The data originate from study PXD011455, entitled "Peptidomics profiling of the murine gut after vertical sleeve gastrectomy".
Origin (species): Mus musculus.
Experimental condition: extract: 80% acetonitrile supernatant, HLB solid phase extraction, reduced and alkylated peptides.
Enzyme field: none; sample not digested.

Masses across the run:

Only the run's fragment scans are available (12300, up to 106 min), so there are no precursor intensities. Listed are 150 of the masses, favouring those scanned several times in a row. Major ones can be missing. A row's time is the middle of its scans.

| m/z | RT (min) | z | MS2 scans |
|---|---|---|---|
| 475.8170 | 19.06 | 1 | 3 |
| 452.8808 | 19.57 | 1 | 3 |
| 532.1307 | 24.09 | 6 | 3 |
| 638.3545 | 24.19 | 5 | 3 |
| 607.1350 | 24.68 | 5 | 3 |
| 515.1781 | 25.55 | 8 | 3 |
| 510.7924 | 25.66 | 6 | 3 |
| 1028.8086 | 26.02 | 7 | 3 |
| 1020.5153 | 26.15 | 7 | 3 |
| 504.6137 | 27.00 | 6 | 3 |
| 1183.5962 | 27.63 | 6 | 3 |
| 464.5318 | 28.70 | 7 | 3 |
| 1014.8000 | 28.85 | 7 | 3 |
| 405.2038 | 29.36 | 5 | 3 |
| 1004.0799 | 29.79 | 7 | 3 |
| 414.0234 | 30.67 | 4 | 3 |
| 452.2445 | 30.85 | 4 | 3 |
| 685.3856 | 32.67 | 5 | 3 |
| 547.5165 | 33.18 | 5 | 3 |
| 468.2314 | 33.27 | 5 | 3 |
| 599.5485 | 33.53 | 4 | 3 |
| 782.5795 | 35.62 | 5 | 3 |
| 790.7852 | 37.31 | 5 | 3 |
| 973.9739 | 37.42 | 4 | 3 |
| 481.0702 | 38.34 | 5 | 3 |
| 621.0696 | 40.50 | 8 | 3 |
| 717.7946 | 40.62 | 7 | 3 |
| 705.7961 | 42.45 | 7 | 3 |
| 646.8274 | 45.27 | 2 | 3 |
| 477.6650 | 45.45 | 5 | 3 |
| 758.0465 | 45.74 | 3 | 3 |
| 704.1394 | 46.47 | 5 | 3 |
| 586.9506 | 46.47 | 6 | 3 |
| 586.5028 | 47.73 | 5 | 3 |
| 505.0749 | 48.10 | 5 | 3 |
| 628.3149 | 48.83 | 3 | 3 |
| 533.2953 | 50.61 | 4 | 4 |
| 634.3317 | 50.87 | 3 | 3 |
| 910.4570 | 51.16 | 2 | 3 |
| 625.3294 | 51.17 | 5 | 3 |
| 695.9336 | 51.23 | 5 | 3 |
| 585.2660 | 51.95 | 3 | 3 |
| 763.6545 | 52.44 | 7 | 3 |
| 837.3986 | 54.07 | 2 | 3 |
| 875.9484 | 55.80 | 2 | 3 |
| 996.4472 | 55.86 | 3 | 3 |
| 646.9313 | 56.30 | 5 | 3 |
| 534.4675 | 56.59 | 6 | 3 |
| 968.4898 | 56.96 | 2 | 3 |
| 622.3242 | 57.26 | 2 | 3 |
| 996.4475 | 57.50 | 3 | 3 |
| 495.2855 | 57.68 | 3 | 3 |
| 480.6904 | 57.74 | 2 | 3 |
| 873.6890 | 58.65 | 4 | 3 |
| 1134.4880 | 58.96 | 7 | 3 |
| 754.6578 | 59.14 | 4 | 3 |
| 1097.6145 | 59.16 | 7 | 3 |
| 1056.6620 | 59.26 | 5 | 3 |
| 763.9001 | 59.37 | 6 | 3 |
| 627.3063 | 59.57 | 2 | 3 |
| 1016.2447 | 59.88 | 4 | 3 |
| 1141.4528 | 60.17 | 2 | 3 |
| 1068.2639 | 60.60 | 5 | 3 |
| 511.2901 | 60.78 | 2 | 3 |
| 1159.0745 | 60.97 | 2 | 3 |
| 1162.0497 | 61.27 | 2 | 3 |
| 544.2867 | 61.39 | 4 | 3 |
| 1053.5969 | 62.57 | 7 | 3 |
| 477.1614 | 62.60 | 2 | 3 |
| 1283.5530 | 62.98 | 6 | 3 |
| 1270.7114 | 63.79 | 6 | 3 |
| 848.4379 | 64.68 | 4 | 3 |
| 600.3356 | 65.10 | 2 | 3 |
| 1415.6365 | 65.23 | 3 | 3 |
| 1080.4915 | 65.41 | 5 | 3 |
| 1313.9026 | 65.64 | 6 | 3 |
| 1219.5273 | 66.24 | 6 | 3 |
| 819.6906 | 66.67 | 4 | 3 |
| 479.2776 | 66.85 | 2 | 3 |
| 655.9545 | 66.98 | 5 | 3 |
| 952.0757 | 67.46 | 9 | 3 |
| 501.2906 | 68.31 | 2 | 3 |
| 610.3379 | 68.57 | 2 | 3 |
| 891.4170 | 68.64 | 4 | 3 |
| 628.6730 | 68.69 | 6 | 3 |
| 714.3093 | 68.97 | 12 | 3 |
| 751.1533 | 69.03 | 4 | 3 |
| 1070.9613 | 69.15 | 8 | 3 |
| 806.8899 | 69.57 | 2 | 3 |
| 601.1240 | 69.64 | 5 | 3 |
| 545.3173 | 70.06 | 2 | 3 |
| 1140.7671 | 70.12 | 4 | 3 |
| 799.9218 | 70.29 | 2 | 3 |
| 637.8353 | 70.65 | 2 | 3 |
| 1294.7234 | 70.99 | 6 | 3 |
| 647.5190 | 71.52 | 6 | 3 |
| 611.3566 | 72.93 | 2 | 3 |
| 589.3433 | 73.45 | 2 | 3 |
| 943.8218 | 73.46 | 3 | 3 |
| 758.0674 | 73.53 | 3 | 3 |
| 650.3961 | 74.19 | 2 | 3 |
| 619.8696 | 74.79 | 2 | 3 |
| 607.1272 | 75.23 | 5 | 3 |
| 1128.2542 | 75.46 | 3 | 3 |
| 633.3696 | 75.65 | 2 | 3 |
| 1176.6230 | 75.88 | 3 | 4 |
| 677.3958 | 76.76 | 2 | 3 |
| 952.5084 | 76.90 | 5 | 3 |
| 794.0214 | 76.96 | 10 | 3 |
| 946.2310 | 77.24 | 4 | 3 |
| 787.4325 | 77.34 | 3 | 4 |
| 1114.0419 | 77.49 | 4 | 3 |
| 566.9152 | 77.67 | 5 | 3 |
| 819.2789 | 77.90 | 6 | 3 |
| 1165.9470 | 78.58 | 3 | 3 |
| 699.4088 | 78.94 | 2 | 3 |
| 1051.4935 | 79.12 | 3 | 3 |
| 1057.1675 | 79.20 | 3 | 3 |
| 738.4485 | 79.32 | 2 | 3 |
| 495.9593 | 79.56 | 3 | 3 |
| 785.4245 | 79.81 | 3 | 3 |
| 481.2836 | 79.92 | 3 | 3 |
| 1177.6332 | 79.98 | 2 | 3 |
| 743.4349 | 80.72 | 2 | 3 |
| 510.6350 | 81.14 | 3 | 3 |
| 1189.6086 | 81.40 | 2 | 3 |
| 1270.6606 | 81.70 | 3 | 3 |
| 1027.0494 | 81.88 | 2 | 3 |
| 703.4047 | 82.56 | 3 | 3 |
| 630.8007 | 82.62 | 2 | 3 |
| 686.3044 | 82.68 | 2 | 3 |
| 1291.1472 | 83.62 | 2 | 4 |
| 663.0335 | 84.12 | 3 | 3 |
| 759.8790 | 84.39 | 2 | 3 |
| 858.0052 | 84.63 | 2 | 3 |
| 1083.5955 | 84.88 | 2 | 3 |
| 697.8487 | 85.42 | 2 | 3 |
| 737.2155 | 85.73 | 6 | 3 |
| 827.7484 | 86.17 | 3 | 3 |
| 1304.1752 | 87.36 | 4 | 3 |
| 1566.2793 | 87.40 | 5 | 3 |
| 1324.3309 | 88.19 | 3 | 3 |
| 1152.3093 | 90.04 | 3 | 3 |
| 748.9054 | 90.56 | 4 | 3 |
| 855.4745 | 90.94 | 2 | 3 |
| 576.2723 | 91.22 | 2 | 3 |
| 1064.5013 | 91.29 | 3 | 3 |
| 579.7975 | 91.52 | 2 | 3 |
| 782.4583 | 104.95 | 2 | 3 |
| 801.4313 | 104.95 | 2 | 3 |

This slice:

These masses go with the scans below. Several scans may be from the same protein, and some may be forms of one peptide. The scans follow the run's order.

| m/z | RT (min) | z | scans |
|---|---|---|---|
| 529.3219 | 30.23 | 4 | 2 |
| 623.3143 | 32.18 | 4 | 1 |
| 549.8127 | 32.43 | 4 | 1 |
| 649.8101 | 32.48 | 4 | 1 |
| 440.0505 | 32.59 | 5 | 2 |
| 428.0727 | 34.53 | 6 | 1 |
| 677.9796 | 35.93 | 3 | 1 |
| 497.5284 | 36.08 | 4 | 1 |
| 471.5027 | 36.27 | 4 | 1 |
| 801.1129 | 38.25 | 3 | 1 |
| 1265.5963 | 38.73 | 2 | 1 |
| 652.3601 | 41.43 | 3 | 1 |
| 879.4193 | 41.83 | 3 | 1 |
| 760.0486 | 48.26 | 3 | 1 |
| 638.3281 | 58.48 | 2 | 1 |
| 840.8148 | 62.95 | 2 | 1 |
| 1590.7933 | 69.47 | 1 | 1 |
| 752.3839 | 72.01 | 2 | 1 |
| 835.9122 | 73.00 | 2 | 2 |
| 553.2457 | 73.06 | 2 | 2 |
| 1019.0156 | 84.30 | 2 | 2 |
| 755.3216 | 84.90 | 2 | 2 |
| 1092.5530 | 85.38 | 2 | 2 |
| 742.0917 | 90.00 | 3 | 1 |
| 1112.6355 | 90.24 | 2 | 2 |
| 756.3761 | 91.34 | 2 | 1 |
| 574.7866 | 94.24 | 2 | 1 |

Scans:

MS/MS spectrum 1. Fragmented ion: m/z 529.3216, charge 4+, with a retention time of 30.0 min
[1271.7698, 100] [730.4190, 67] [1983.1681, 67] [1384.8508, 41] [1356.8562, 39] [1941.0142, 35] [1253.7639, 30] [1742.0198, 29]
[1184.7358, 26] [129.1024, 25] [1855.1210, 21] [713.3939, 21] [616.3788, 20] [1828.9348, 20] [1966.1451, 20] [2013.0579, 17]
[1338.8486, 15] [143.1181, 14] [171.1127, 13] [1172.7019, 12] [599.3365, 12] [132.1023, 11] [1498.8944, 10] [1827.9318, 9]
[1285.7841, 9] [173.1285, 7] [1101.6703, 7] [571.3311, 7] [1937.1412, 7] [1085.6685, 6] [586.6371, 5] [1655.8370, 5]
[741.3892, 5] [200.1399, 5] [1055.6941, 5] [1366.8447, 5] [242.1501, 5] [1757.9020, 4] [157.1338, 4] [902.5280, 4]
Assignments:
132.1023,y1 +L
616.3788,y5
730.4190,y6 +N
171.1127,b2 +VA
242.1501,b3 +A
1055.6941,b10
1184.7358,b11 +E
1271.7698,b12 +S
1384.8508,b13 +I
1498.8944,b14 +N
1742.0198,b16 +SR
1855.1210,b17 +L
1983.1681,b18 +Q
713.3939,y6-NH3
1253.7639,b12-H2O
1366.8447,b13-H2O
1966.1451,b18-NH3
143.1181,a2
1356.8562,a13
200.1399,internal AK
Proposed sequence: VAAKKTKKSLESINSRLQL, 99%
From: Large ribosomal subunit protein eL30 (Rpl30, P62889)

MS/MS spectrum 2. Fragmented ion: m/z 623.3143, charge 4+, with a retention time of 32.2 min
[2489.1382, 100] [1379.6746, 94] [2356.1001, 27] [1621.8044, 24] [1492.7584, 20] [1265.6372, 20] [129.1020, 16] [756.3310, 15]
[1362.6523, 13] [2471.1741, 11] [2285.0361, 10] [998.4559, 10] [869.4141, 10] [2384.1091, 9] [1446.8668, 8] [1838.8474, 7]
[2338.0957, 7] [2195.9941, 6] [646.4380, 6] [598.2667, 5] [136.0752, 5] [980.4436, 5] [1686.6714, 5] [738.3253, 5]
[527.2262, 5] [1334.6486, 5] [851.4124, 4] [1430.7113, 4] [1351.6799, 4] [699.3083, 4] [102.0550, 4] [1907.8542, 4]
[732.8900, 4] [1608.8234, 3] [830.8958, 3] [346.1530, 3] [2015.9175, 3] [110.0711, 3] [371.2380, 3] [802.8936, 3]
Assignments:
527.2262,y4
598.2667,y5 +A
699.3083,y6 +T
756.3310,y7 +G
869.4141,y8 +L
998.4559,y9 +E
1265.6372,b12
1379.6746,b13 +N
1492.7584,b14 +I
1621.8044,b15 +E
738.3253,y7-H2O
980.4436,y9-H2O
1362.6523,b13-NH3
802.8936,b15-NH3(2+)
1351.6799,a13
346.1530,internal C[+57.0215]GK
102.0550,imm(E)
110.0711,imm(H)
136.0752,imm(Y)
Proposed sequence: LAKTGVHHYSGNNIELGTAC[+57.0215]GKY, 90%
From: Large ribosomal subunit protein eL30 (Rpl30, P62889)

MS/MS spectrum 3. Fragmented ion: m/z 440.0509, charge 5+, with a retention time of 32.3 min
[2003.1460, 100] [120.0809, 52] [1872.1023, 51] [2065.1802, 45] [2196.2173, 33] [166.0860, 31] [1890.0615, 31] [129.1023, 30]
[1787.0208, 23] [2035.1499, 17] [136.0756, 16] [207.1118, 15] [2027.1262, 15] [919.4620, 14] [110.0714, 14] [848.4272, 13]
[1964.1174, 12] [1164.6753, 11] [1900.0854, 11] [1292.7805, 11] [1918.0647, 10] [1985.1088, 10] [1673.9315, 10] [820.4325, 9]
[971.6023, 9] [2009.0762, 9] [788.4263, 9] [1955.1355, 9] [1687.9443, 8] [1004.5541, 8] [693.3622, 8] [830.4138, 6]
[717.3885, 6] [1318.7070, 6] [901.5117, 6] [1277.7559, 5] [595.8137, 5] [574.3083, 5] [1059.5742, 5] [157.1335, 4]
Assignments:
166.0860,y1 +F
1164.6753,y10
1277.7559,y11 +I
2065.1802,y18
574.3083,b5
848.4272,b7 +HH
919.4620,b8 +A
595.8137,b11(2+) +ISA
1318.7070,b12 +K
1673.9315,b15 +LNK
1918.0647,b17 +PF
693.3622,b6-H2O
830.4138,b7-H2O
820.4325,a7
1890.0615,a17
2196.2173,p
110.0714,imm(H)
120.0809,imm(F)
Proposed sequence: MSRAKHHAISAKLNKPFLF, 99%
From: Calnexin (Canx, P35564)

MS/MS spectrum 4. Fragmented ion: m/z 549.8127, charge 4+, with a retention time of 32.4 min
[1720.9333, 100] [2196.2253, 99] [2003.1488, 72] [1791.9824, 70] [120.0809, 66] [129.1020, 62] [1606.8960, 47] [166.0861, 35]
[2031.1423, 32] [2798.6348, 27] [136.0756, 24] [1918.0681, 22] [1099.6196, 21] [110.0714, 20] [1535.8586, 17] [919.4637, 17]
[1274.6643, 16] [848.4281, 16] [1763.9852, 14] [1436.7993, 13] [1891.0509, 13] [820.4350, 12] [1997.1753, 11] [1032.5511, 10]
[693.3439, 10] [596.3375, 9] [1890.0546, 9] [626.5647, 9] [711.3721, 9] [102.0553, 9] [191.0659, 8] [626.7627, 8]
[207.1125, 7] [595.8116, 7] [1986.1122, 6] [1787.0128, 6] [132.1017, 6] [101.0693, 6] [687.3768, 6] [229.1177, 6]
The same neutral mass as scan 3, at another charge and at about the same time. Shared peaks include scan 3's b7, b8, b11(2+), b17 and y1.
Assignments:
166.0861,y1 +F
711.3721,b6
848.4281,b7 +H
919.4637,b8 +A
1032.5511,b9 +I
595.8116,b11(2+) +SA
1918.0681,b17
2031.1423,b18 +L
820.4350,a7
1890.0546,a17
2003.1488,a18
2196.2253,p
110.0714,imm(H)
120.0809,imm(F)
1891.0509,a17 13C
Proposed sequence: MSRAKHHAISAKLNKPFLF, 90%
From: Calnexin (Canx, P35564)

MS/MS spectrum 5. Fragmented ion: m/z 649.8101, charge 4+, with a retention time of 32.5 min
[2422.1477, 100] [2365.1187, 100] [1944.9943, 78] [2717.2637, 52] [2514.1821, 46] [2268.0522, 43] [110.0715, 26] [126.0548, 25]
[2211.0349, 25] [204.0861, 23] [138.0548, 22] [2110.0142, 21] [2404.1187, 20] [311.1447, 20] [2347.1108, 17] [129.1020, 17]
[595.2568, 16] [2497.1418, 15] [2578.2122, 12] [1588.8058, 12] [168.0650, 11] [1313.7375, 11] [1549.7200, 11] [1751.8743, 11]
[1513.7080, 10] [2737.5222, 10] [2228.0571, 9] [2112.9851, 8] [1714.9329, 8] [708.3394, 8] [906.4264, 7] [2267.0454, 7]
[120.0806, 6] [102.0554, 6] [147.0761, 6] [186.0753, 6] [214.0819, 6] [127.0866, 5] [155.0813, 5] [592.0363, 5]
Assignments:
595.2568,y6
708.3394,y7 +L
1751.8743,y15
2110.0142,y18 +NED
2211.0349,y19 +T
2268.0522,y20 +G
2365.1187,y21 +P
592.0363,y21(4+)
2422.1477,y22 +G
2347.1108,y21-H2O
2404.1187,y22-H2O
214.0819,b3-H2O
147.0761,a2
127.0866,internal GP-CO
155.0813,internal GP
102.0554,imm(E)
110.0715,imm(H)
120.0806,imm(F)
Proposed sequence: SSGPGTNEDLEQRQFNKLGSASHH, 90%
From: Gastrin (Gast, P48757)

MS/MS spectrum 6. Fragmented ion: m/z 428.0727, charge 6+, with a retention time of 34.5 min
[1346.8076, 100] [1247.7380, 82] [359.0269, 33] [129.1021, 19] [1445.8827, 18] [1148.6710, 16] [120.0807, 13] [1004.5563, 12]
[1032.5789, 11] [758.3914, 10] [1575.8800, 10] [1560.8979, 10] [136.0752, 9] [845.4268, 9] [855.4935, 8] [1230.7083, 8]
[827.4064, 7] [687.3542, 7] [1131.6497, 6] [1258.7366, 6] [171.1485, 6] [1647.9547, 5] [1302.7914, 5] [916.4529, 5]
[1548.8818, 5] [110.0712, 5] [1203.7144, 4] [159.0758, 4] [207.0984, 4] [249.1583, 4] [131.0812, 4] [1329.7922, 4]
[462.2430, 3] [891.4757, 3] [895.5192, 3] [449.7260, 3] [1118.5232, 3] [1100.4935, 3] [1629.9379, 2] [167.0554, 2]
Assignments:
1148.6710,y10
1247.7380,y11 +V
1346.8076,y12 +V
1445.8827,y13 +V
1560.8979,y14 +D
1647.9547,y15 +S
159.0758,b2 +SA
462.2430,b4 +RF
687.3542,b6 +PQ
758.3914,b7 +A
845.4268,b8 +S
916.4529,b9 +A
1118.5232,b11 +SD
895.5192,y8-NH3
1032.5789,y9-NH3
1131.6497,y10-NH3
1230.7083,y11-NH3
1329.7922,y12-NH3
1629.9379,y15-H2O
827.4064,b8-H2O
449.7260,b9-H2O(2+)
1100.4935,b11-H2O
131.0812,a2
110.0712,imm(H)
120.0807,imm(F)
Proposed sequence: SARFPQASASDVVVVHGRRTPIGR, 90%
From: 3-ketoacyl-CoA thiolase A, peroxisomal (Acaa1a, Q921H8)

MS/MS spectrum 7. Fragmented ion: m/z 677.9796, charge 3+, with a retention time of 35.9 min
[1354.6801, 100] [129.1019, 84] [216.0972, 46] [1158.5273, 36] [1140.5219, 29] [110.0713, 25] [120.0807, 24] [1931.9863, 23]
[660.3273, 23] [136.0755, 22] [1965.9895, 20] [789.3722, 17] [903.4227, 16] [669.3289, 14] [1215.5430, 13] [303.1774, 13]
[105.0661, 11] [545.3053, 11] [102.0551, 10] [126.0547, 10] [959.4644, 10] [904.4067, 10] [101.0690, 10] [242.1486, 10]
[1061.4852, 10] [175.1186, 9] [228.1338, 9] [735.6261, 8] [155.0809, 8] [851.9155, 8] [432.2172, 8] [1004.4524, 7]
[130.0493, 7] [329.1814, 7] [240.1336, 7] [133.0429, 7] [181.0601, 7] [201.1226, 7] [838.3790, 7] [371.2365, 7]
Assignments:
175.1186,y1 +R
303.1774,y2 +Q
432.2172,y3 +E
545.3053,y4 +L
660.3273,y5 +D
789.3722,y6 +E
903.4227,y7 +N
1004.4524,y8 +T
1061.4852,y9 +G
1158.5273,y10 +P
1215.5430,y11 +G
216.0972,b2 +SQ
329.1814,b3 +L
1140.5219,y10-H2O
102.0551,imm(E)
Proposed sequence: SQLQDASSGPGTNEDLEQR, 99%
From: Gastrin (Gast, P48757)

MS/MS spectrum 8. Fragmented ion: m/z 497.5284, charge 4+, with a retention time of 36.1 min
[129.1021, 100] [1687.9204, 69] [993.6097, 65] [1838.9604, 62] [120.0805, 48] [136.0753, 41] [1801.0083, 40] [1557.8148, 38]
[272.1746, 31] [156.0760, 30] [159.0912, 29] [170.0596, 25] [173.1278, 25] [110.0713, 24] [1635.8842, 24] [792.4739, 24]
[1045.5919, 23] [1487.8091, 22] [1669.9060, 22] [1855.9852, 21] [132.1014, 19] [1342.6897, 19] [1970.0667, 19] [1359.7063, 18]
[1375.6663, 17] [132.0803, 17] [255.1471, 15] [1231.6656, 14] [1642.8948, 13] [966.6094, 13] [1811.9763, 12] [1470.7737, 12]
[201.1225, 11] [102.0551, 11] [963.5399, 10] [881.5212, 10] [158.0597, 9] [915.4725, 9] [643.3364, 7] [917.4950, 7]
Assignments:
132.1014,y1 +L
917.4950,y7
1045.5919,y8 +K
1231.6656,y10 +AD
1359.7063,y11 +Q
1487.8091,y12 +K
1687.9204,y14 +SL
1801.0083,y15 +I
1855.9852,b15
1342.6897,y11-NH3
1470.7737,y12-NH3
1669.9060,y14-H2O
1838.9604,b15-NH3
272.1746,a2
159.0912,imm(W)
Proposed sequence: WISLKQADKKVRQC[+57.0215]NL, 99%
From: Bifunctional phosphoribosylaminoimidazole carboxylase/phosphoribosylaminoimidazole succinocarboxamide synthetase (Paics, Q9DCL9)

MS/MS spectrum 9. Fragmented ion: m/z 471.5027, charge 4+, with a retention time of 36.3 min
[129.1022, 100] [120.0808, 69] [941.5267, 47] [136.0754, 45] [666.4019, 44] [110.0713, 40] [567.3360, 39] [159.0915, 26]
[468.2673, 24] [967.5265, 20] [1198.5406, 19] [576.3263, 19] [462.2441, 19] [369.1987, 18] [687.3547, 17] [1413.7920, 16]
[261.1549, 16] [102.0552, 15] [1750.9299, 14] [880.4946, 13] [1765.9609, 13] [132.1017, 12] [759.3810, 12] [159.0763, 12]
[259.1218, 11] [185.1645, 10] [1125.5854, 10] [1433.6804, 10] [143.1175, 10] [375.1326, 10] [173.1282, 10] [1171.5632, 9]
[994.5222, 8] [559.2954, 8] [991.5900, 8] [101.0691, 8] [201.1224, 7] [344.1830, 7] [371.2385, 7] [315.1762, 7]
Relative to scan 6, the neutral mass is about 680.41 Da lighter. Recurring here: that scan's b2, b4 and b6. Moved by the same mass: scan 6's y10 to 468.2673 (y4 here), y11 to 567.3360 (y5 here), y12 to 666.4019 (y6 here), y14 to 880.4946 (y8 here), y15 to 967.5265 (y9 here).
Assignments:
369.1987,y3 +HGR
468.2673,y4 +V
567.3360,y5 +V
666.4019,y6 +V
880.4946,y8 +DV
967.5265,y9 +S
1125.5854,y11 +SA
159.0763,b2 +SA
315.1762,b3 +R
462.2441,b4 +F
559.2954,b5 +P
687.3547,b6 +Q
344.1830,b6(2+)
101.0691,imm(Q)
110.0713,imm(H)
120.0808,imm(F)
Proposed sequence: SARFPQASASDVVVVHGR, 99%
From: 3-ketoacyl-CoA thiolase A, peroxisomal (Acaa1a, Q921H8)

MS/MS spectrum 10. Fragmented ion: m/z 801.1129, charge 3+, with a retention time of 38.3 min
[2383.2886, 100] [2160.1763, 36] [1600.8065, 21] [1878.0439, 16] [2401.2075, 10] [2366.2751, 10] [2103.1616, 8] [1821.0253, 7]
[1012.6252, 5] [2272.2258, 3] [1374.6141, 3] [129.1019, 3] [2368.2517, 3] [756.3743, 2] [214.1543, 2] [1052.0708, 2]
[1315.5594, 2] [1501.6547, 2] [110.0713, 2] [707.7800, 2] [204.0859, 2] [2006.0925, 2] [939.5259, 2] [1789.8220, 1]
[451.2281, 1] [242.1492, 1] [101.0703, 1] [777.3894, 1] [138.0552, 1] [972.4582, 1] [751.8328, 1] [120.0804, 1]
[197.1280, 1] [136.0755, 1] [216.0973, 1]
Assignments:
1012.6252,y8
1821.0253,y15
1878.0439,y16 +G
939.5259,y16(2+)
2006.0925,y17 +Q
2103.1616,y18 +P
1052.0708,y18(2+)
2160.1763,y19 +G
242.1492,b2 +QL
101.0703,a1
214.1543,a2
110.0713,imm(H)
120.0804,imm(F)
Proposed sequence: QLGPQGPQHFIADLSKKQRPR, 90%
From: Gastrin (Gast, P48757)

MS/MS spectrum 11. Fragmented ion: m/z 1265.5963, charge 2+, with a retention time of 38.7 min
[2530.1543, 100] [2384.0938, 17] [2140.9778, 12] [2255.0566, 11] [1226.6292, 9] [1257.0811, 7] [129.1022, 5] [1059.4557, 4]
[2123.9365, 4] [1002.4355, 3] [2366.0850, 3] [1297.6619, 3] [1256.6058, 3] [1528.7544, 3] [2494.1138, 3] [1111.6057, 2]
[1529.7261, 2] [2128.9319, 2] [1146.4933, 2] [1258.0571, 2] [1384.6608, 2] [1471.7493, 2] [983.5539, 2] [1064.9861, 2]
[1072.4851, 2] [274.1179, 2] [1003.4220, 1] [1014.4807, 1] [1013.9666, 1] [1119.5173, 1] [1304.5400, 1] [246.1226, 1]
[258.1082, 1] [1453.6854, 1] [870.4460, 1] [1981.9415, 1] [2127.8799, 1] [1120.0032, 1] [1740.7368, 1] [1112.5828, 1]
Assignments:
1002.4355,y9
1059.4557,y10 +G
1146.4933,y11 +S
1304.5400,y13 +AS
2128.9319,y20
1064.9861,y20(2+)
274.1179,b2 +SW
870.4460,b7
983.5539,b8 +L
1111.6057,b9 +Q
1226.6292,b10 +D
1297.6619,b11 +A
1471.7493,b13 +SS
1528.7544,b14 +G
1013.9666,b19(2+)
2255.0566,b21 +DL
2384.0938,b22 +E
258.1082,y2-H2O
2123.9365,b20-H2O
1119.5173,b21-NH3(2+)
2366.0850,b22-H2O
246.1226,a2
1256.6058,p-H2O(2+)
1257.0811,p-NH3(2+)
Proposed sequence: SWKPRSQLQDASSGPGTNEDLEQ, 99%
From: Gastrin (Gast, P48757)

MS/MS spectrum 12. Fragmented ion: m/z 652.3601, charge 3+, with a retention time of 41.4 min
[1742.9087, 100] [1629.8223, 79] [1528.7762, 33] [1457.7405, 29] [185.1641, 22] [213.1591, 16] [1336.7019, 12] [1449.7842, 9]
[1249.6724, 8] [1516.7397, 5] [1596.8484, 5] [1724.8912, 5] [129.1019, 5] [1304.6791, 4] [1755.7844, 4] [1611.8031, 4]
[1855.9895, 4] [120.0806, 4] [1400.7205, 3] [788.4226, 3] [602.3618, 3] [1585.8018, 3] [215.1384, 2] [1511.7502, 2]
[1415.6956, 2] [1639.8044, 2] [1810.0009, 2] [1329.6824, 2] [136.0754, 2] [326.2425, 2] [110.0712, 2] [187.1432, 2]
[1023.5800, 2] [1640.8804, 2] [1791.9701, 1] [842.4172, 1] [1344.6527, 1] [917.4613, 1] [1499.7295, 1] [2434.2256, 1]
Assignments:
602.3618,y5
788.4226,y7 +GE
917.4613,y8 +E
1329.6824,y11 +RQQ
1400.7205,y12 +A
1457.7405,y13 +G
1528.7762,y14 +A
1629.8223,y15 +T
1742.9087,y16 +I
1855.9895,y17 +I
213.1591,b2 +VI
326.2425,b3 +I
1596.8484,b15
1511.7502,y14-NH3
1611.8031,y15-H2O
1724.8912,y16-H2O
185.1641,a2
187.1432,internal IT-CO
215.1384,internal IT
Proposed sequence: VIITAGARQQEGESRLNL, 99%
From: L-lactate dehydrogenase A chain (Ldha, P06151)

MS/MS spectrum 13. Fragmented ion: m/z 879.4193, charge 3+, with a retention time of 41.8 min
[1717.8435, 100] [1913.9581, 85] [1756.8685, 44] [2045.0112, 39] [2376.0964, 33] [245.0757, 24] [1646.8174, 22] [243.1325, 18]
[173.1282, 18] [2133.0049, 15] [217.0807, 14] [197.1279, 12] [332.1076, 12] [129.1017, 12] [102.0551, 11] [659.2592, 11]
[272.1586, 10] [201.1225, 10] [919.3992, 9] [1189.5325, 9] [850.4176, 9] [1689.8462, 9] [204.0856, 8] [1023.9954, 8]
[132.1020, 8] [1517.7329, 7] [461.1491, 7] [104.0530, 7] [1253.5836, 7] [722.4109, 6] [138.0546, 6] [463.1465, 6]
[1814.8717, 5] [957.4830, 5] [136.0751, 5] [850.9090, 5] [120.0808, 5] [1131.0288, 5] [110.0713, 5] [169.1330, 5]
Assignments:
132.1020,y1 +L
919.3992,y8
201.1225,b2 +SI
272.1586,b3 +A
722.4109,b7
1646.8174,b15
1717.8435,b16 +A
1814.8717,b17 +P
1913.9581,b18 +V
957.4830,b18(2+)
2045.0112,b19 +M
1131.0288,b21(2+) +SE
2376.0964,b22 +D
243.1325,y2-H2O
850.4176,b16-H2O(2+)
850.9090,b16-NH3(2+)
173.1282,a2
1689.8462,a16
169.1330,internal PV-CO
197.1279,internal PV
217.0807,internal SE
245.0757,internal ED
332.1076,internal SED
461.1491,internal SEDE
463.1465,internal MSED
102.0551,imm(E)
104.0530,imm(M)
110.0713,imm(H)
Proposed sequence: SIAITHVHKEEGSEQAPVMSEDEL, 90%
From: Multiple coagulation factor deficiency protein 2 homolog (Mcfd2, Q8K5B2)

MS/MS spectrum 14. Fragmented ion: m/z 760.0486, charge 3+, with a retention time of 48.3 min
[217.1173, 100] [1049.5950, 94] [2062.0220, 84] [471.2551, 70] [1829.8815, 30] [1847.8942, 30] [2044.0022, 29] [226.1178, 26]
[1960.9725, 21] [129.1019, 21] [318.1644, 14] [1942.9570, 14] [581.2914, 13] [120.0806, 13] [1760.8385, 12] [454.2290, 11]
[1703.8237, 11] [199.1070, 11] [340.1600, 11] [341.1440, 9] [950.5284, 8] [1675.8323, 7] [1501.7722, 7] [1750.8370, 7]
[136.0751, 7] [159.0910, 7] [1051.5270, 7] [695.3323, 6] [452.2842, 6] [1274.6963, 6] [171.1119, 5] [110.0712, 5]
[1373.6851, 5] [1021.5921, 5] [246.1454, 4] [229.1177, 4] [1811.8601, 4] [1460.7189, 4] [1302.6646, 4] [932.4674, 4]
Assignments:
217.1173,y2 +PT
318.1644,y3 +T
199.1070,b2 +PT
1302.6646,b12
1373.6851,b13 +A
1460.7189,b14 +S
1703.8237,b16 +GW
1760.8385,b17 +G
1847.8942,b18 +S
1960.9725,b19 +I
2062.0220,b20 +T
1829.8815,b18-H2O
1942.9570,b19-H2O
2044.0022,b20-H2O
171.1119,a2
1675.8323,a16
159.0910,imm(W)
Proposed sequence: PTKESKLGSTC[+57.0215]LASGWGSITPT, 90%
From: Kallikrein 1-related peptidase b8 (Klk1b8, P07628)

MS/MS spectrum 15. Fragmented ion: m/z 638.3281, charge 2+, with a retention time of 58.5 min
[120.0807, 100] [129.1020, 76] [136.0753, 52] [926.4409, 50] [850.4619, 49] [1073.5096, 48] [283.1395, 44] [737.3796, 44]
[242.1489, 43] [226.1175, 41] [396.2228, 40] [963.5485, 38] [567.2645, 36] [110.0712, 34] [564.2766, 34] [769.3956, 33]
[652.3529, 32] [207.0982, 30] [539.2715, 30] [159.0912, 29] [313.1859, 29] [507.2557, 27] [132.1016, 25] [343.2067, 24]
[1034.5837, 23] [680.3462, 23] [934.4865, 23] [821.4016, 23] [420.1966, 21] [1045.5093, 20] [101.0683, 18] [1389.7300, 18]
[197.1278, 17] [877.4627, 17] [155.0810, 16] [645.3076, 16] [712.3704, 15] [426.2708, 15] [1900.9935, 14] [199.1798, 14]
Assignments:
712.3704,y6
769.3956,y7 +G
507.2557,b5
564.2766,b6 +G
926.4409,b9 +PQH
1073.5096,b10 +F
197.1278,a2
1045.5093,a10
283.1395,internal GPQ
396.2228,internal LGPQ
420.1966,internal GPQH
645.3076,internal PQGPQH
110.0712,imm(H)
120.0807,imm(F)
Proposed sequence: [-17.0265]-QLGPQGPQHFIA, 90%
From: Gastrin (Gast, P48757)

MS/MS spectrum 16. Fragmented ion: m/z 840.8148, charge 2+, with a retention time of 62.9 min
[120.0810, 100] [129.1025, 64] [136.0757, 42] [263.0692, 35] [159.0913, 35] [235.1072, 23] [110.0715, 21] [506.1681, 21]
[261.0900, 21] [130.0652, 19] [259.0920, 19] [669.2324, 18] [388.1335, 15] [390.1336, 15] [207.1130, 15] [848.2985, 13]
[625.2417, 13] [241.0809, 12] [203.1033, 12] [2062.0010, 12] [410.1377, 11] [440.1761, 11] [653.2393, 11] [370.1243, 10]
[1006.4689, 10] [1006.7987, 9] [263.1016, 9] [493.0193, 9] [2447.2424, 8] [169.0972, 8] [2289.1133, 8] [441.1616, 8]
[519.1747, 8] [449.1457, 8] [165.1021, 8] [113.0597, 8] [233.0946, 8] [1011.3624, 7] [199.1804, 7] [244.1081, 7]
Assignments:
165.1021,y1 +F-[-0.9840]
261.0900,b2 +ME
390.1336,b3 +E
519.1747,b4 +E
848.2985,b7 +EEA
1011.3624,b8 +Y
233.0946,a2
370.1243,internal EEE-H2O
388.1335,internal EEE
449.1457,internal WM[+15.9949]D
506.1681,internal GWM[+15.9949]D
120.0810,imm(F)
136.0757,imm(Y)
159.0913,imm(W)
Proposed sequence: MEEEEEAYGWM[+15.9949]DF-[-0.9840], 98%
From: Gastrin (Gast, P48757)

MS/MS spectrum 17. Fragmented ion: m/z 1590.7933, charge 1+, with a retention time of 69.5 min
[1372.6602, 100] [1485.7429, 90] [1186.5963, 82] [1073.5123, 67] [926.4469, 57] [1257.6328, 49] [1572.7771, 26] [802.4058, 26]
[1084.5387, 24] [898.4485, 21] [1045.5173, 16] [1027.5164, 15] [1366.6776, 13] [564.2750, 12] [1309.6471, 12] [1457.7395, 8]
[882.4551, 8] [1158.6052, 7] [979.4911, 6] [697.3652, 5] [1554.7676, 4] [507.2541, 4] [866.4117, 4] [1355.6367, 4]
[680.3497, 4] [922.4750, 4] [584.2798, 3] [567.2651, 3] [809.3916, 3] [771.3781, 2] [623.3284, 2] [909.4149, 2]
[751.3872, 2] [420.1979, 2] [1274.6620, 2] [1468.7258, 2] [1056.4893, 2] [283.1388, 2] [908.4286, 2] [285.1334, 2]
Compared with scan 15, this peptide measures about 315.14 Da heavier. Recurring here: scan 15's b5, b6, b9 and b10. Shifted by that mass: scan 15's y6 to 1027.5164 (y9 here), y7 to 1084.5387 (y10 here).
Assignments:
802.4058,y7
1027.5164,y9 +PQ
1084.5387,y10 +G
1309.6471,y12 +PQ
1366.6776,y13 +G
507.2541,b5
564.2750,b6 +G
926.4469,b9 +PQH
1073.5123,b10 +F
1186.5963,b11 +I
1257.6328,b12 +A
1372.6602,b13 +D
1485.7429,b14 +L
771.3781,b8-H2O
908.4286,b9-H2O
909.4149,b9-NH3
1056.4893,b10-NH3
1355.6367,b13-NH3
1468.7258,b14-NH3
898.4485,a9
1045.5173,a10
1158.6052,a11
1457.7395,a14
1572.7771,p-H2O
283.1388,internal GPQ
285.1334,internal HF
420.1979,internal GPQH
623.3284,internal PQHFI
Proposed sequence: [-17.0265]-QLGPQGPQHFIADLS, 99%
From: Gastrin (Gast, P48757)

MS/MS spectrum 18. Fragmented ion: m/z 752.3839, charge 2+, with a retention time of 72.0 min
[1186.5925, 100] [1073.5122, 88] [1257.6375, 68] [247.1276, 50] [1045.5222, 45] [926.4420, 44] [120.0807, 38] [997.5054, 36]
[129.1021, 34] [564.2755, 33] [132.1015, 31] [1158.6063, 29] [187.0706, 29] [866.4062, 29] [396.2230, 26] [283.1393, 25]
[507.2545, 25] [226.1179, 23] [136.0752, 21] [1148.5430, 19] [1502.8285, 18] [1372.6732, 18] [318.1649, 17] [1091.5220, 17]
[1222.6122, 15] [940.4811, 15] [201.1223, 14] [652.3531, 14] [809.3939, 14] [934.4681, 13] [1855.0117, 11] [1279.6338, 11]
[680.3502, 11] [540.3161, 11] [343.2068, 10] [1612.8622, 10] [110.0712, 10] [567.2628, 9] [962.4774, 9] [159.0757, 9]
Against scan 17, the neutral mass is about 87.03 Da lighter. Shared peaks include that scan's b5, b6, b9, b10, b11 and b12. Shifted by that mass: scan 17's y9 to 940.4811 (y8 here), y10 to 997.5054 (y9 here), y12 to 1222.6122 (y11 here), y13 to 1279.6338 (y12 here).
Assignments:
132.1015,y1 +L
247.1276,y2 +D
318.1649,y3 +A
940.4811,y8
997.5054,y9 +G
1222.6122,y11 +PQ
1279.6338,y12 +G
507.2545,b5
564.2755,b6 +G
926.4420,b9 +PQH
1073.5122,b10 +F
1186.5925,b11 +I
1257.6375,b12 +A
1045.5222,a10
1158.6063,a11
159.0757,internal AD-CO
187.0706,internal AD
226.1179,internal PQ
283.1393,internal GPQ
396.2230,internal LGPQ
110.0712,imm(H)
120.0807,imm(F)
Proposed sequence: [-17.0265]-QLGPQGPQHFIADL, 99%
From: Gastrin (Gast, P48757)

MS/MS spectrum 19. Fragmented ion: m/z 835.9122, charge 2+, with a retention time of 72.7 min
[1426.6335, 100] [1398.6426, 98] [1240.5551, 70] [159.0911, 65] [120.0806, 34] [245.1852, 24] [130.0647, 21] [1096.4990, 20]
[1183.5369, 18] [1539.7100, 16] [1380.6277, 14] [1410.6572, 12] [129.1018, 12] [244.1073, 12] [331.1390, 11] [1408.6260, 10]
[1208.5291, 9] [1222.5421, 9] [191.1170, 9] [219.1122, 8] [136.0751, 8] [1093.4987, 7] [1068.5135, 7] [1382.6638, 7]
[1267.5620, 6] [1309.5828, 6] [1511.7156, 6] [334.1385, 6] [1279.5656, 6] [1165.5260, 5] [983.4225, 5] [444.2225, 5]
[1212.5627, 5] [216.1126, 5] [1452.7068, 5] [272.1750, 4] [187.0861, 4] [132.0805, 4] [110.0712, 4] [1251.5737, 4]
Assignments:
245.1852,y2 +IL
1452.7068,y13
219.1122,b2 +FA
334.1385,b3 +D
983.4225,b9
1096.4990,b10 +L
1183.5369,b11 +S
1240.5551,b12 +G
1426.6335,b13 +W
1539.7100,b14 +I
1165.5260,b11-H2O
1222.5421,b12-H2O
1408.6260,b13-H2O
191.1170,a2
1068.5135,a10
1212.5627,a12
1398.6426,a13
1511.7156,a14
216.1126,internal GW-CO
244.1073,internal GW
331.1390,internal SGW
444.2225,internal LSGW
120.0806,imm(F)
159.0911,imm(W)
Proposed sequence: FADSFDRGSLSGWIL, 99%
From: Calnexin (Canx, P35564)

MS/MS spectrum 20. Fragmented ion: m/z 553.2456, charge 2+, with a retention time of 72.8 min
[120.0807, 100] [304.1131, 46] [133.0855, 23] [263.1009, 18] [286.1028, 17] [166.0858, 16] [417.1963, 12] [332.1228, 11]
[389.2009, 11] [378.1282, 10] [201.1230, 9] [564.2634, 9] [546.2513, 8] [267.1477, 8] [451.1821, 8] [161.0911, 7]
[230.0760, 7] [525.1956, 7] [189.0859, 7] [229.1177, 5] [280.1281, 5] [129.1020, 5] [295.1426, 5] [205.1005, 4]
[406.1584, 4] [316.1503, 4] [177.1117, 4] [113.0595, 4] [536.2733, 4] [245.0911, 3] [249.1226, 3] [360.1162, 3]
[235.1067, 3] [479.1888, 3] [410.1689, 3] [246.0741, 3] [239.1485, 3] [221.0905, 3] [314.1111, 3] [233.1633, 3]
Assignments:
166.0858,y1 +F
280.1281,y2 +N
189.0859,b2 +TS
304.1131,b3 +D
417.1963,b4 +I
564.2634,b5 +F
263.1009,y2-NH3
378.1282,y3-NH3
525.1956,y4-NH3
286.1028,b3-H2O
546.2513,b5-H2O
161.0911,a2
389.2009,a4
536.2733,a5
201.1230,internal DI-CO
229.1177,internal DI
230.0760,internal DN
267.1477,internal FF-CO
295.1426,internal FF
316.1503,internal SDI
410.1689,internal FFD
120.0807,imm(F)
Proposed sequence: TSDIFFDNF, 95%
From: Calnexin (Canx, P35564)

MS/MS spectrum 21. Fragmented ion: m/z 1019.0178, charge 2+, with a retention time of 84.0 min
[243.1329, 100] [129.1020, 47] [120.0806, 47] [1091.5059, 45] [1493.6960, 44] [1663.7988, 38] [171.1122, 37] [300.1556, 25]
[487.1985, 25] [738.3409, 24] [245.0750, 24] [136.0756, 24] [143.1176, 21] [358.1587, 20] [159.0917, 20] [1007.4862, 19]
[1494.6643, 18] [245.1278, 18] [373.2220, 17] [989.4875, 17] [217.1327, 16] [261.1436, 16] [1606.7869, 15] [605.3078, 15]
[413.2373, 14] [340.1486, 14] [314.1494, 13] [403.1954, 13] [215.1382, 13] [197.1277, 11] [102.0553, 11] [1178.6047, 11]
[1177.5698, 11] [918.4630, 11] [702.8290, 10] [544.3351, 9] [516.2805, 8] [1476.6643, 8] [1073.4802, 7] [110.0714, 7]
Assignments:
261.1436,y2 +EL
544.3351,y5 +IGL
1178.6047,y11
245.0750,b2 +ED
358.1587,b3 +L
487.1985,b4 +E
1091.5059,b9
1493.6960,b13
1606.7869,b14 +I
1663.7988,b15 +G
243.1329,y2-H2O
413.2373,y4-H2O
340.1486,b3-H2O
1073.4802,b9-H2O
702.8290,b12-H2O(2+)
1476.6643,b13-NH3
738.3409,b13-H2O(2+)
102.0553,a1
143.1176,internal IG-CO
171.1122,internal IG
217.1327,internal PF-CO
245.1278,internal PF
300.1556,internal GLE
373.2220,internal PFK
403.1954,internal PFSA
516.2805,internal PFSAI
605.3078,internal PFKMT
120.0806,imm(F)
Proposed sequence: EDLEPFKMTPFSAIGLEL, 99%
From: Calnexin (Canx, P35564)

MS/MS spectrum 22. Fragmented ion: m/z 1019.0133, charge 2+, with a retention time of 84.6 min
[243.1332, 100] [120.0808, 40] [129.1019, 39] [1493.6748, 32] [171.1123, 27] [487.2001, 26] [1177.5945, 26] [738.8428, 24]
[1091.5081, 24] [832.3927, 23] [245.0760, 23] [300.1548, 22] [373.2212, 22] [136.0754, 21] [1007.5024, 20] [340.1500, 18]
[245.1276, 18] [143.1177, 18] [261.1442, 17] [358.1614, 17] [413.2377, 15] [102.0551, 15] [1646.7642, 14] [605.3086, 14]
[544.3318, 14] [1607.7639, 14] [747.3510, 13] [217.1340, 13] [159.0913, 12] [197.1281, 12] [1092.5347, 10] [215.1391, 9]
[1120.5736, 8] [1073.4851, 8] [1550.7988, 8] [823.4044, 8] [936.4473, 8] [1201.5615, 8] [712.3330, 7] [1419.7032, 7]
Same precursor as scan 21. The peaks in common include that scan's b2, b3, b4, b9, b13, y2 and y5.
Assignments:
261.1442,y2 +EL
544.3318,y5 +IGL
1550.7988,y14
245.0760,b2 +ED
358.1614,b3 +L
487.2001,b4 +E
1091.5081,b9
1493.6748,b13
747.3510,b13(2+)
832.3927,b15(2+) +IG
243.1332,y2-H2O
413.2377,y4-H2O
340.1500,b3-H2O
1073.4851,b9-H2O
738.8428,b13-NH3(2+)
1646.7642,b15-NH3
823.4044,b15-H2O(2+)
102.0551,a1
143.1177,internal IG-CO
171.1123,internal IG
217.1340,internal PF-CO
245.1276,internal PF
300.1548,internal GLE
373.2212,internal PFK
605.3086,internal PFKMT
120.0808,imm(F)
Proposed sequence: EDLEPFKMTPFSAIGLEL, 90%
From: Calnexin (Canx, P35564)

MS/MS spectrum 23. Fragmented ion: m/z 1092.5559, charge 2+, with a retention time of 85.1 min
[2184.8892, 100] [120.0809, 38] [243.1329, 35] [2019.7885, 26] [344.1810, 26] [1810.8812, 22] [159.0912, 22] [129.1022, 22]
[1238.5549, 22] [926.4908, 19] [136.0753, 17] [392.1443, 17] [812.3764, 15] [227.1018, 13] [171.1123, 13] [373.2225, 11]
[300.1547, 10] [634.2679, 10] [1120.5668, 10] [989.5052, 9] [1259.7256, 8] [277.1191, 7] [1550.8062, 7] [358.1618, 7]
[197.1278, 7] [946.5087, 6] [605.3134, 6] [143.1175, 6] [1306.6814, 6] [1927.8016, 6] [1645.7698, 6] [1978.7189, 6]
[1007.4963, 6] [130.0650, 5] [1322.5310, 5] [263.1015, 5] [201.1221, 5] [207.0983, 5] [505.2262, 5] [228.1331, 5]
Against scan 21, this peptide measures about 147.08 Da heavier. Moved by the same mass: scan 21's b2 to 392.1443 (b3 here), b3 to 505.2262 (b4 here), b4 to 634.2679 (b5 here), b9 to 1238.5549 (b10 here), b15 to 1810.8812 (b16 here).
Assignments:
946.5087,y9
1306.6814,y12 +KMT
1550.8062,y14 +PF
277.1191,b2 +FE
392.1443,b3 +D
505.2262,b4 +L
634.2679,b5 +E
1238.5549,b10
1810.8812,b16
243.1329,y2-H2O
812.3764,b14-NH3(2+)
300.1547,internal GLE
358.1618,internal EDL
373.2225,internal PFK
120.0809,imm(F)
Proposed sequence: FEDLEPFKMTPFSAIGLEL, 90%
From: Calnexin (Canx, P35564)

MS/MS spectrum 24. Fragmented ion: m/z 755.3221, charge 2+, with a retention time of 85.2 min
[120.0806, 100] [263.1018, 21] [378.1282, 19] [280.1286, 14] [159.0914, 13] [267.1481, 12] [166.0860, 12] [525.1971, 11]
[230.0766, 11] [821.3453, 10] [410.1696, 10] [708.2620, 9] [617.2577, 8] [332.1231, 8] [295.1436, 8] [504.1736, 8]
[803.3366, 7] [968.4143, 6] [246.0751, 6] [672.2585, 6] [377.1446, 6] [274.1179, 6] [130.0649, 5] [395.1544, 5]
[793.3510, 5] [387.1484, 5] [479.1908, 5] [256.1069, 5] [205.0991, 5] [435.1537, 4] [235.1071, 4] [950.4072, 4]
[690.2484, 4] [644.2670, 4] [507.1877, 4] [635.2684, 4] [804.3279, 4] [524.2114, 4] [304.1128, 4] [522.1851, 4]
Compared with scan 20, this peptide measures about 404.15 Da heavier. Recurring here: that scan's y1 and y2. Moved by the same mass: scan 20's b3 to 708.2620 (b6 here), b4 to 821.3453 (b7 here), b5 to 968.4143 (b8 here).
Assignments:
166.0860,y1 +F
280.1286,y2 +N
395.1544,y3 +D
274.1179,b2 +WS
708.2620,b6
821.3453,b7 +I
968.4143,b8 +F
263.1018,y2-NH3
377.1446,y3-H2O
378.1282,y3-NH3
524.2114,y4-H2O
525.1971,y4-NH3
672.2585,y5-NH3
256.1069,b2-H2O
387.1484,b3-H2O
690.2484,b6-H2O
803.3366,b7-H2O
950.4072,b8-H2O
793.3510,a7
230.0766,internal DN
267.1481,internal FF-CO
295.1436,internal FF
304.1128,internal TSD
410.1696,internal FFD
435.1537,internal MTSD
120.0806,imm(F)
159.0914,imm(W)
Proposed sequence: WSMTSDIFFDNF, 99%
From: Calnexin (Canx, P35564)

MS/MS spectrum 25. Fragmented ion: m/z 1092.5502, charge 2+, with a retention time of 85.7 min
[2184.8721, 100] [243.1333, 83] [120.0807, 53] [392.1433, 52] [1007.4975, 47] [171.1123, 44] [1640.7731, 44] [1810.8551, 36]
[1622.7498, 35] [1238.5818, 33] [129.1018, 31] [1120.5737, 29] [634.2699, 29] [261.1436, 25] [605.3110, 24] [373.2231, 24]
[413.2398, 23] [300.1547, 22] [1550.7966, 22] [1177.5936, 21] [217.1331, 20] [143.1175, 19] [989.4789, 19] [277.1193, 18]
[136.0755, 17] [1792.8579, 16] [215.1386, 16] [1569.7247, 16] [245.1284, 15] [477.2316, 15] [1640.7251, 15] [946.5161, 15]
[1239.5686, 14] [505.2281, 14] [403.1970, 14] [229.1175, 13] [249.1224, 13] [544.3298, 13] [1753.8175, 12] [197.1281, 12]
Same precursor as scan 23. Recurring here: scan 23's b2, b3, b4, b5, b10, b16 and y9.
Assignments:
261.1436,y2 +EL
544.3298,y5 +IGL
946.5161,y9
277.1193,b2 +FE
392.1433,b3 +D
505.2281,b4 +L
634.2699,b5 +E
1238.5818,b10
1569.7247,b13 +PFS
1640.7731,b14 +A
1753.8175,b15 +I
1810.8551,b16 +G
243.1333,y2-H2O
413.2398,y4-H2O
989.4789,b8-NH3
1622.7498,b14-H2O
1792.8579,b16-H2O
249.1224,a2
477.2316,a4
143.1175,internal IG-CO
171.1123,internal IG
217.1331,internal PF-CO
229.1175,internal DL
245.1284,internal PF
300.1547,internal GLE
373.2231,internal PFK
403.1970,internal PFSA
605.3110,internal PFKMT
120.0807,imm(F)
Proposed sequence: FEDLEPFKMTPFSAIGLEL, 99%
From: Calnexin (Canx, P35564)

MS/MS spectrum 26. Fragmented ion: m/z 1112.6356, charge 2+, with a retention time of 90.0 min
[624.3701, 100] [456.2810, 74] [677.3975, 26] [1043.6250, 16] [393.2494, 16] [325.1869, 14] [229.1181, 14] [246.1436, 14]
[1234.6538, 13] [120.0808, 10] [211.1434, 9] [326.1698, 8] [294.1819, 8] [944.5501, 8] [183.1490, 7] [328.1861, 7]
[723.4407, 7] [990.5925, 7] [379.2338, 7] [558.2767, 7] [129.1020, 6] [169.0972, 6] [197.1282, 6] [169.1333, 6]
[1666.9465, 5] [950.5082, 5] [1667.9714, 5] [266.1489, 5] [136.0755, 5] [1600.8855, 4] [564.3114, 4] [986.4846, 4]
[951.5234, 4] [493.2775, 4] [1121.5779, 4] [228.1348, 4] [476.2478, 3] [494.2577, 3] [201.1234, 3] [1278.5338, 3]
Assignments:
246.1436,y2 +NL
456.2810,y4 +PL
624.3701,y6 +PA
723.4407,y7 +V
990.5925,y10 +PVA
229.1181,b2 +DL
328.1861,b3 +V
558.2767,b5 +ET
950.5082,b9
1121.5779,b11 +GN
1234.6538,b12 +L
1600.8855,b16
228.1348,y2-H2O
201.1234,a2
169.0972,internal PA
169.1333,internal PV-CO
183.1490,internal LP-CO
197.1282,internal PV
211.1434,internal LP
266.1489,internal PAP
294.1819,internal PPV
325.1869,internal NLP
379.2338,internal PAPL
393.2494,internal PPVV
493.2775,internal PAPLN
564.3114,internal PPVVGN
Proposed sequence: DLVETPPVVGNLPVAVPAPLNL, 90%
From: BPI fold containing family B, member 9B (Bpifb9b, A2AJD1)

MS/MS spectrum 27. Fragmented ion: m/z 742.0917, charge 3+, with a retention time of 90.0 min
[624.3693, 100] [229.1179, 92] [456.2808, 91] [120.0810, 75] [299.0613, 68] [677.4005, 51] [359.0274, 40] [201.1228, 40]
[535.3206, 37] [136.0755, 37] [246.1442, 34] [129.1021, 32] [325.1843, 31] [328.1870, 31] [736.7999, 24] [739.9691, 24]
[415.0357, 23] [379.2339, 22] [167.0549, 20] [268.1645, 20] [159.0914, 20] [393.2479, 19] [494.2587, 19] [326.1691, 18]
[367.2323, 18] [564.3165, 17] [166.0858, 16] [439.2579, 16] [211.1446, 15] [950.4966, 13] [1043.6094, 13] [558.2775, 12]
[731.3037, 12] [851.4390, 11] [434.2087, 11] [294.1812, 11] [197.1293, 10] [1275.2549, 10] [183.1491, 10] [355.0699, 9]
The same neutral mass as scan 26, in a different charge state and at about the same time. Recurring here: scan 26's b2, b3, b5, y2, y4 and y6.
Assignments:
246.1442,y2 +NL
456.2808,y4 +PL
624.3693,y6 +PA
229.1179,b2 +DL
328.1870,b3 +V
558.2775,b5 +ET
439.2579,y4-NH3
201.1228,a2
268.1645,internal PVA
294.1812,internal PPV
325.1843,internal NLP
367.2323,internal PVAV
379.2339,internal PAPL
393.2479,internal PPVV
535.3206,internal PVAVPA
564.3165,internal PPVVGN
Proposed sequence: DLVETPPVVGNLPVAVPAPLNL, 90%
From: BPI fold containing family B, member 9B (Bpifb9b, A2AJD1)

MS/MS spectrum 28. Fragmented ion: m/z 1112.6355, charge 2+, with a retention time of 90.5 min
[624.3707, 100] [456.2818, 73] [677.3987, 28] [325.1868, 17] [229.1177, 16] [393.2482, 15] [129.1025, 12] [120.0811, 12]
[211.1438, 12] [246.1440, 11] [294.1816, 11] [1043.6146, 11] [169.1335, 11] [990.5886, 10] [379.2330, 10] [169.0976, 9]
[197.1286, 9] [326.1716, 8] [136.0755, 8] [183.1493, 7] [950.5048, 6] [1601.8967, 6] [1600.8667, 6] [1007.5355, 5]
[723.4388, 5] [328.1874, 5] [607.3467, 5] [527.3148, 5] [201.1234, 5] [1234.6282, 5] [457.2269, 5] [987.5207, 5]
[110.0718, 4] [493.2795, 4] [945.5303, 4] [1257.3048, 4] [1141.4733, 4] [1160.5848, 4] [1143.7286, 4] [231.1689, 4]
The same precursor as scan 26. The peaks in common include scan 26's b3, b9, b16, y2, y4, y6, y7 and y10.
Assignments:
246.1440,y2 +NL
456.2818,y4 +PL
527.3148,y5 +A
624.3707,y6 +P
723.4388,y7 +V
990.5886,y10 +PVA
229.1177,b2 +DL
328.1874,b3 +V
457.2269,b4 +E
950.5048,b9
1007.5355,b10 +G
1600.8667,b16
607.3467,y6-NH3
201.1234,a2
169.0976,internal PA
169.1335,internal PV-CO
183.1493,internal LP-CO
197.1286,internal PV
211.1438,internal LP
294.1816,internal PPV
325.1868,internal NLP
379.2330,internal PAPL
393.2482,internal PPVV
Proposed sequence: DLVETPPVVGNLPVAVPAPLNL, 99%
From: BPI fold containing family B, member 9B (Bpifb9b, A2AJD1)

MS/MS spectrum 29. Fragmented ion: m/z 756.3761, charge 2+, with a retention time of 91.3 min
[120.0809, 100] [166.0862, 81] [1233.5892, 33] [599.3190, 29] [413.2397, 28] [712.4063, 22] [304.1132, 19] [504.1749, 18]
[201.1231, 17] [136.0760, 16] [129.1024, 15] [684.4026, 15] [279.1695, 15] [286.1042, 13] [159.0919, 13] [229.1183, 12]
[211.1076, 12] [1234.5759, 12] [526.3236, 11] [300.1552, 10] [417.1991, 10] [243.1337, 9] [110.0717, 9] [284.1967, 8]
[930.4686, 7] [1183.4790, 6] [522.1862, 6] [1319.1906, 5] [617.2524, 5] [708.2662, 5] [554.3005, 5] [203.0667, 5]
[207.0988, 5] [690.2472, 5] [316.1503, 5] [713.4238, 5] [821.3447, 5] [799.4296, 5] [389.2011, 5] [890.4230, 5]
Assignments:
166.0862,y1 +F
279.1695,y2 +I
284.1967,b3 +IGL
413.2397,b4 +E
526.3236,b5 +L
712.4063,b6 +W
799.4296,b7 +S
930.4686,b8 +M
1233.5892,b11 +TSD
684.4026,a6
201.1231,internal DI-CO
203.0667,internal SD
229.1183,internal DI
243.1337,internal LE
286.1042,internal TSD-H2O
300.1552,internal GLE
304.1132,internal TSD
316.1503,internal SDI
417.1991,internal TSDI
120.0809,imm(F)
159.0919,imm(W)
Proposed sequence: IGLELWSMTSDIF, 99%
From: Calnexin (Canx, P35564)

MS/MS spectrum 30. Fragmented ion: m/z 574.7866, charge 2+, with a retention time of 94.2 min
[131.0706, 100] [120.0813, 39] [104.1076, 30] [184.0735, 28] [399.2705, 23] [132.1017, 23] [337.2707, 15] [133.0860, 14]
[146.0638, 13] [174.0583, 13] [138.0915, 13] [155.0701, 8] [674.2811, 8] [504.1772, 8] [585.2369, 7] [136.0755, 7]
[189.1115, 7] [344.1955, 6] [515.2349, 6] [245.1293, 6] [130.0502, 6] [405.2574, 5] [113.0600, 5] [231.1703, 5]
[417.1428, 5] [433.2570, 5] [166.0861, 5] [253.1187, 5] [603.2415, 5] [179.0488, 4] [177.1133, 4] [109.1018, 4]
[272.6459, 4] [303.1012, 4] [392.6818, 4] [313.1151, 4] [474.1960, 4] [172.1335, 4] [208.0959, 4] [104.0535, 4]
Assignments:
132.1017,y1 +L
231.1703,y2 +V
174.0583,b1 +[+42.0106]-M
303.1012,b2 +E
417.1428,b3 +N
504.1772,b4 +S
603.2415,b5 +V
674.2811,b6 +A
585.2369,b5-H2O
146.0638,a1
344.1955,internal PFV
104.0535,imm(M)
120.0813,imm(F)
Proposed sequence: [+42.0106]-MENSVAPFVL, 99%
From: Kelch repeat and BTB domain-containing protein 11 (Kbtbd11, Q8BNW9)

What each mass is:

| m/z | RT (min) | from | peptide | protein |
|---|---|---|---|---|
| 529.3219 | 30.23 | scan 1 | VAAKKTKKSLESINSRLQL | Rpl30 |
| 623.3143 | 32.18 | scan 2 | LAKTGVHHYSGNNIELGTAC[+57.0215]GKY | Rpl30 |
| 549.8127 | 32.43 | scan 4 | MSRAKHHAISAKLNKPFLF | Canx |
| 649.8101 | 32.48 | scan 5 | SSGPGTNEDLEQRQFNKLGSASHH | Gast |
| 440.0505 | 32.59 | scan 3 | MSRAKHHAISAKLNKPFLF | Canx |
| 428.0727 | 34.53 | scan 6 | SARFPQASASDVVVVHGRRTPIGR | Acaa1a |
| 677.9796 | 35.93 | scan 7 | SQLQDASSGPGTNEDLEQR | Gast |
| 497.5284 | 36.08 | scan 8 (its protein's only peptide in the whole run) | WISLKQADKKVRQC[+57.0215]NL | Paics (rests on one peptide) |
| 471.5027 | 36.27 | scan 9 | SARFPQASASDVVVVHGR | Acaa1a |
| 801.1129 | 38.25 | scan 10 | QLGPQGPQHFIADLSKKQRPR | Gast |
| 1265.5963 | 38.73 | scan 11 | SWKPRSQLQDASSGPGTNEDLEQ | Gast |
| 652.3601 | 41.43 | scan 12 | VIITAGARQQEGESRLNL | Ldha |
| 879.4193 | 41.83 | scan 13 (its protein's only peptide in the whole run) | SIAITHVHKEEGSEQAPVMSEDEL | Mcfd2 (rests on one peptide) |
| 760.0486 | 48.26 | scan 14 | PTKESKLGSTC[+57.0215]LASGWGSITPT | Klk1b8 |
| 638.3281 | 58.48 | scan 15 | [-17.0265]-QLGPQGPQHFIA | Gast |
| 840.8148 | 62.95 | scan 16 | MEEEEEAYGWM[+15.9949]DF-[-0.9840] | Gast |
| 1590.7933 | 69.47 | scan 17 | [-17.0265]-QLGPQGPQHFIADLS | Gast |
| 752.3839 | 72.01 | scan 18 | [-17.0265]-QLGPQGPQHFIADL | Gast |
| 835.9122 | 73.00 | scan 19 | FADSFDRGSLSGWIL | Canx |
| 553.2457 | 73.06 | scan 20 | TSDIFFDNF | Canx |
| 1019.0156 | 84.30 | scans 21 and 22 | EDLEPFKMTPFSAIGLEL | Canx |
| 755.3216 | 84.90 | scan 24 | WSMTSDIFFDNF | Canx |
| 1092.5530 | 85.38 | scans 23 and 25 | FEDLEPFKMTPFSAIGLEL | Canx |
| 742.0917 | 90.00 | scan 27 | DLVETPPVVGNLPVAVPAPLNL | Bpifb9b |
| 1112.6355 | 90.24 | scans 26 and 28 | DLVETPPVVGNLPVAVPAPLNL | Bpifb9b |
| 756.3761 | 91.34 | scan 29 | IGLELWSMTSDIF | Canx |
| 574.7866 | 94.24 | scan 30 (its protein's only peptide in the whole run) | [+42.0106]-MENSVAPFVL | Kbtbd11 (rests on one peptide) |

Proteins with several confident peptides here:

- Scans 1 and 2: 2 peptides of Large ribosomal subunit protein eL30 (Rpl30, P62889). These scans cover residues 2-20 and 66-88 of its 115 residues.
- Scans 3, 4, 19, 20, 21, 22, 23, 24, 25 and 29: 7 peptides of Calnexin (Canx, P35564). These scans cover residues 72-86, 124-142 and 409-439 of its 591 residues.
- Scans 5, 7, 10, 11, 15, 16, 17 and 18: 8 peptides of Gastrin (Gast, P48757). These scans cover residues 22-56 and 59-92 of its 101 residues.
- Scans 6 and 9: 2 peptides of 3-ketoacyl-CoA thiolase A, peroxisomal (Acaa1a, Q921H8). These scans cover residues 27-50 of its 424 residues.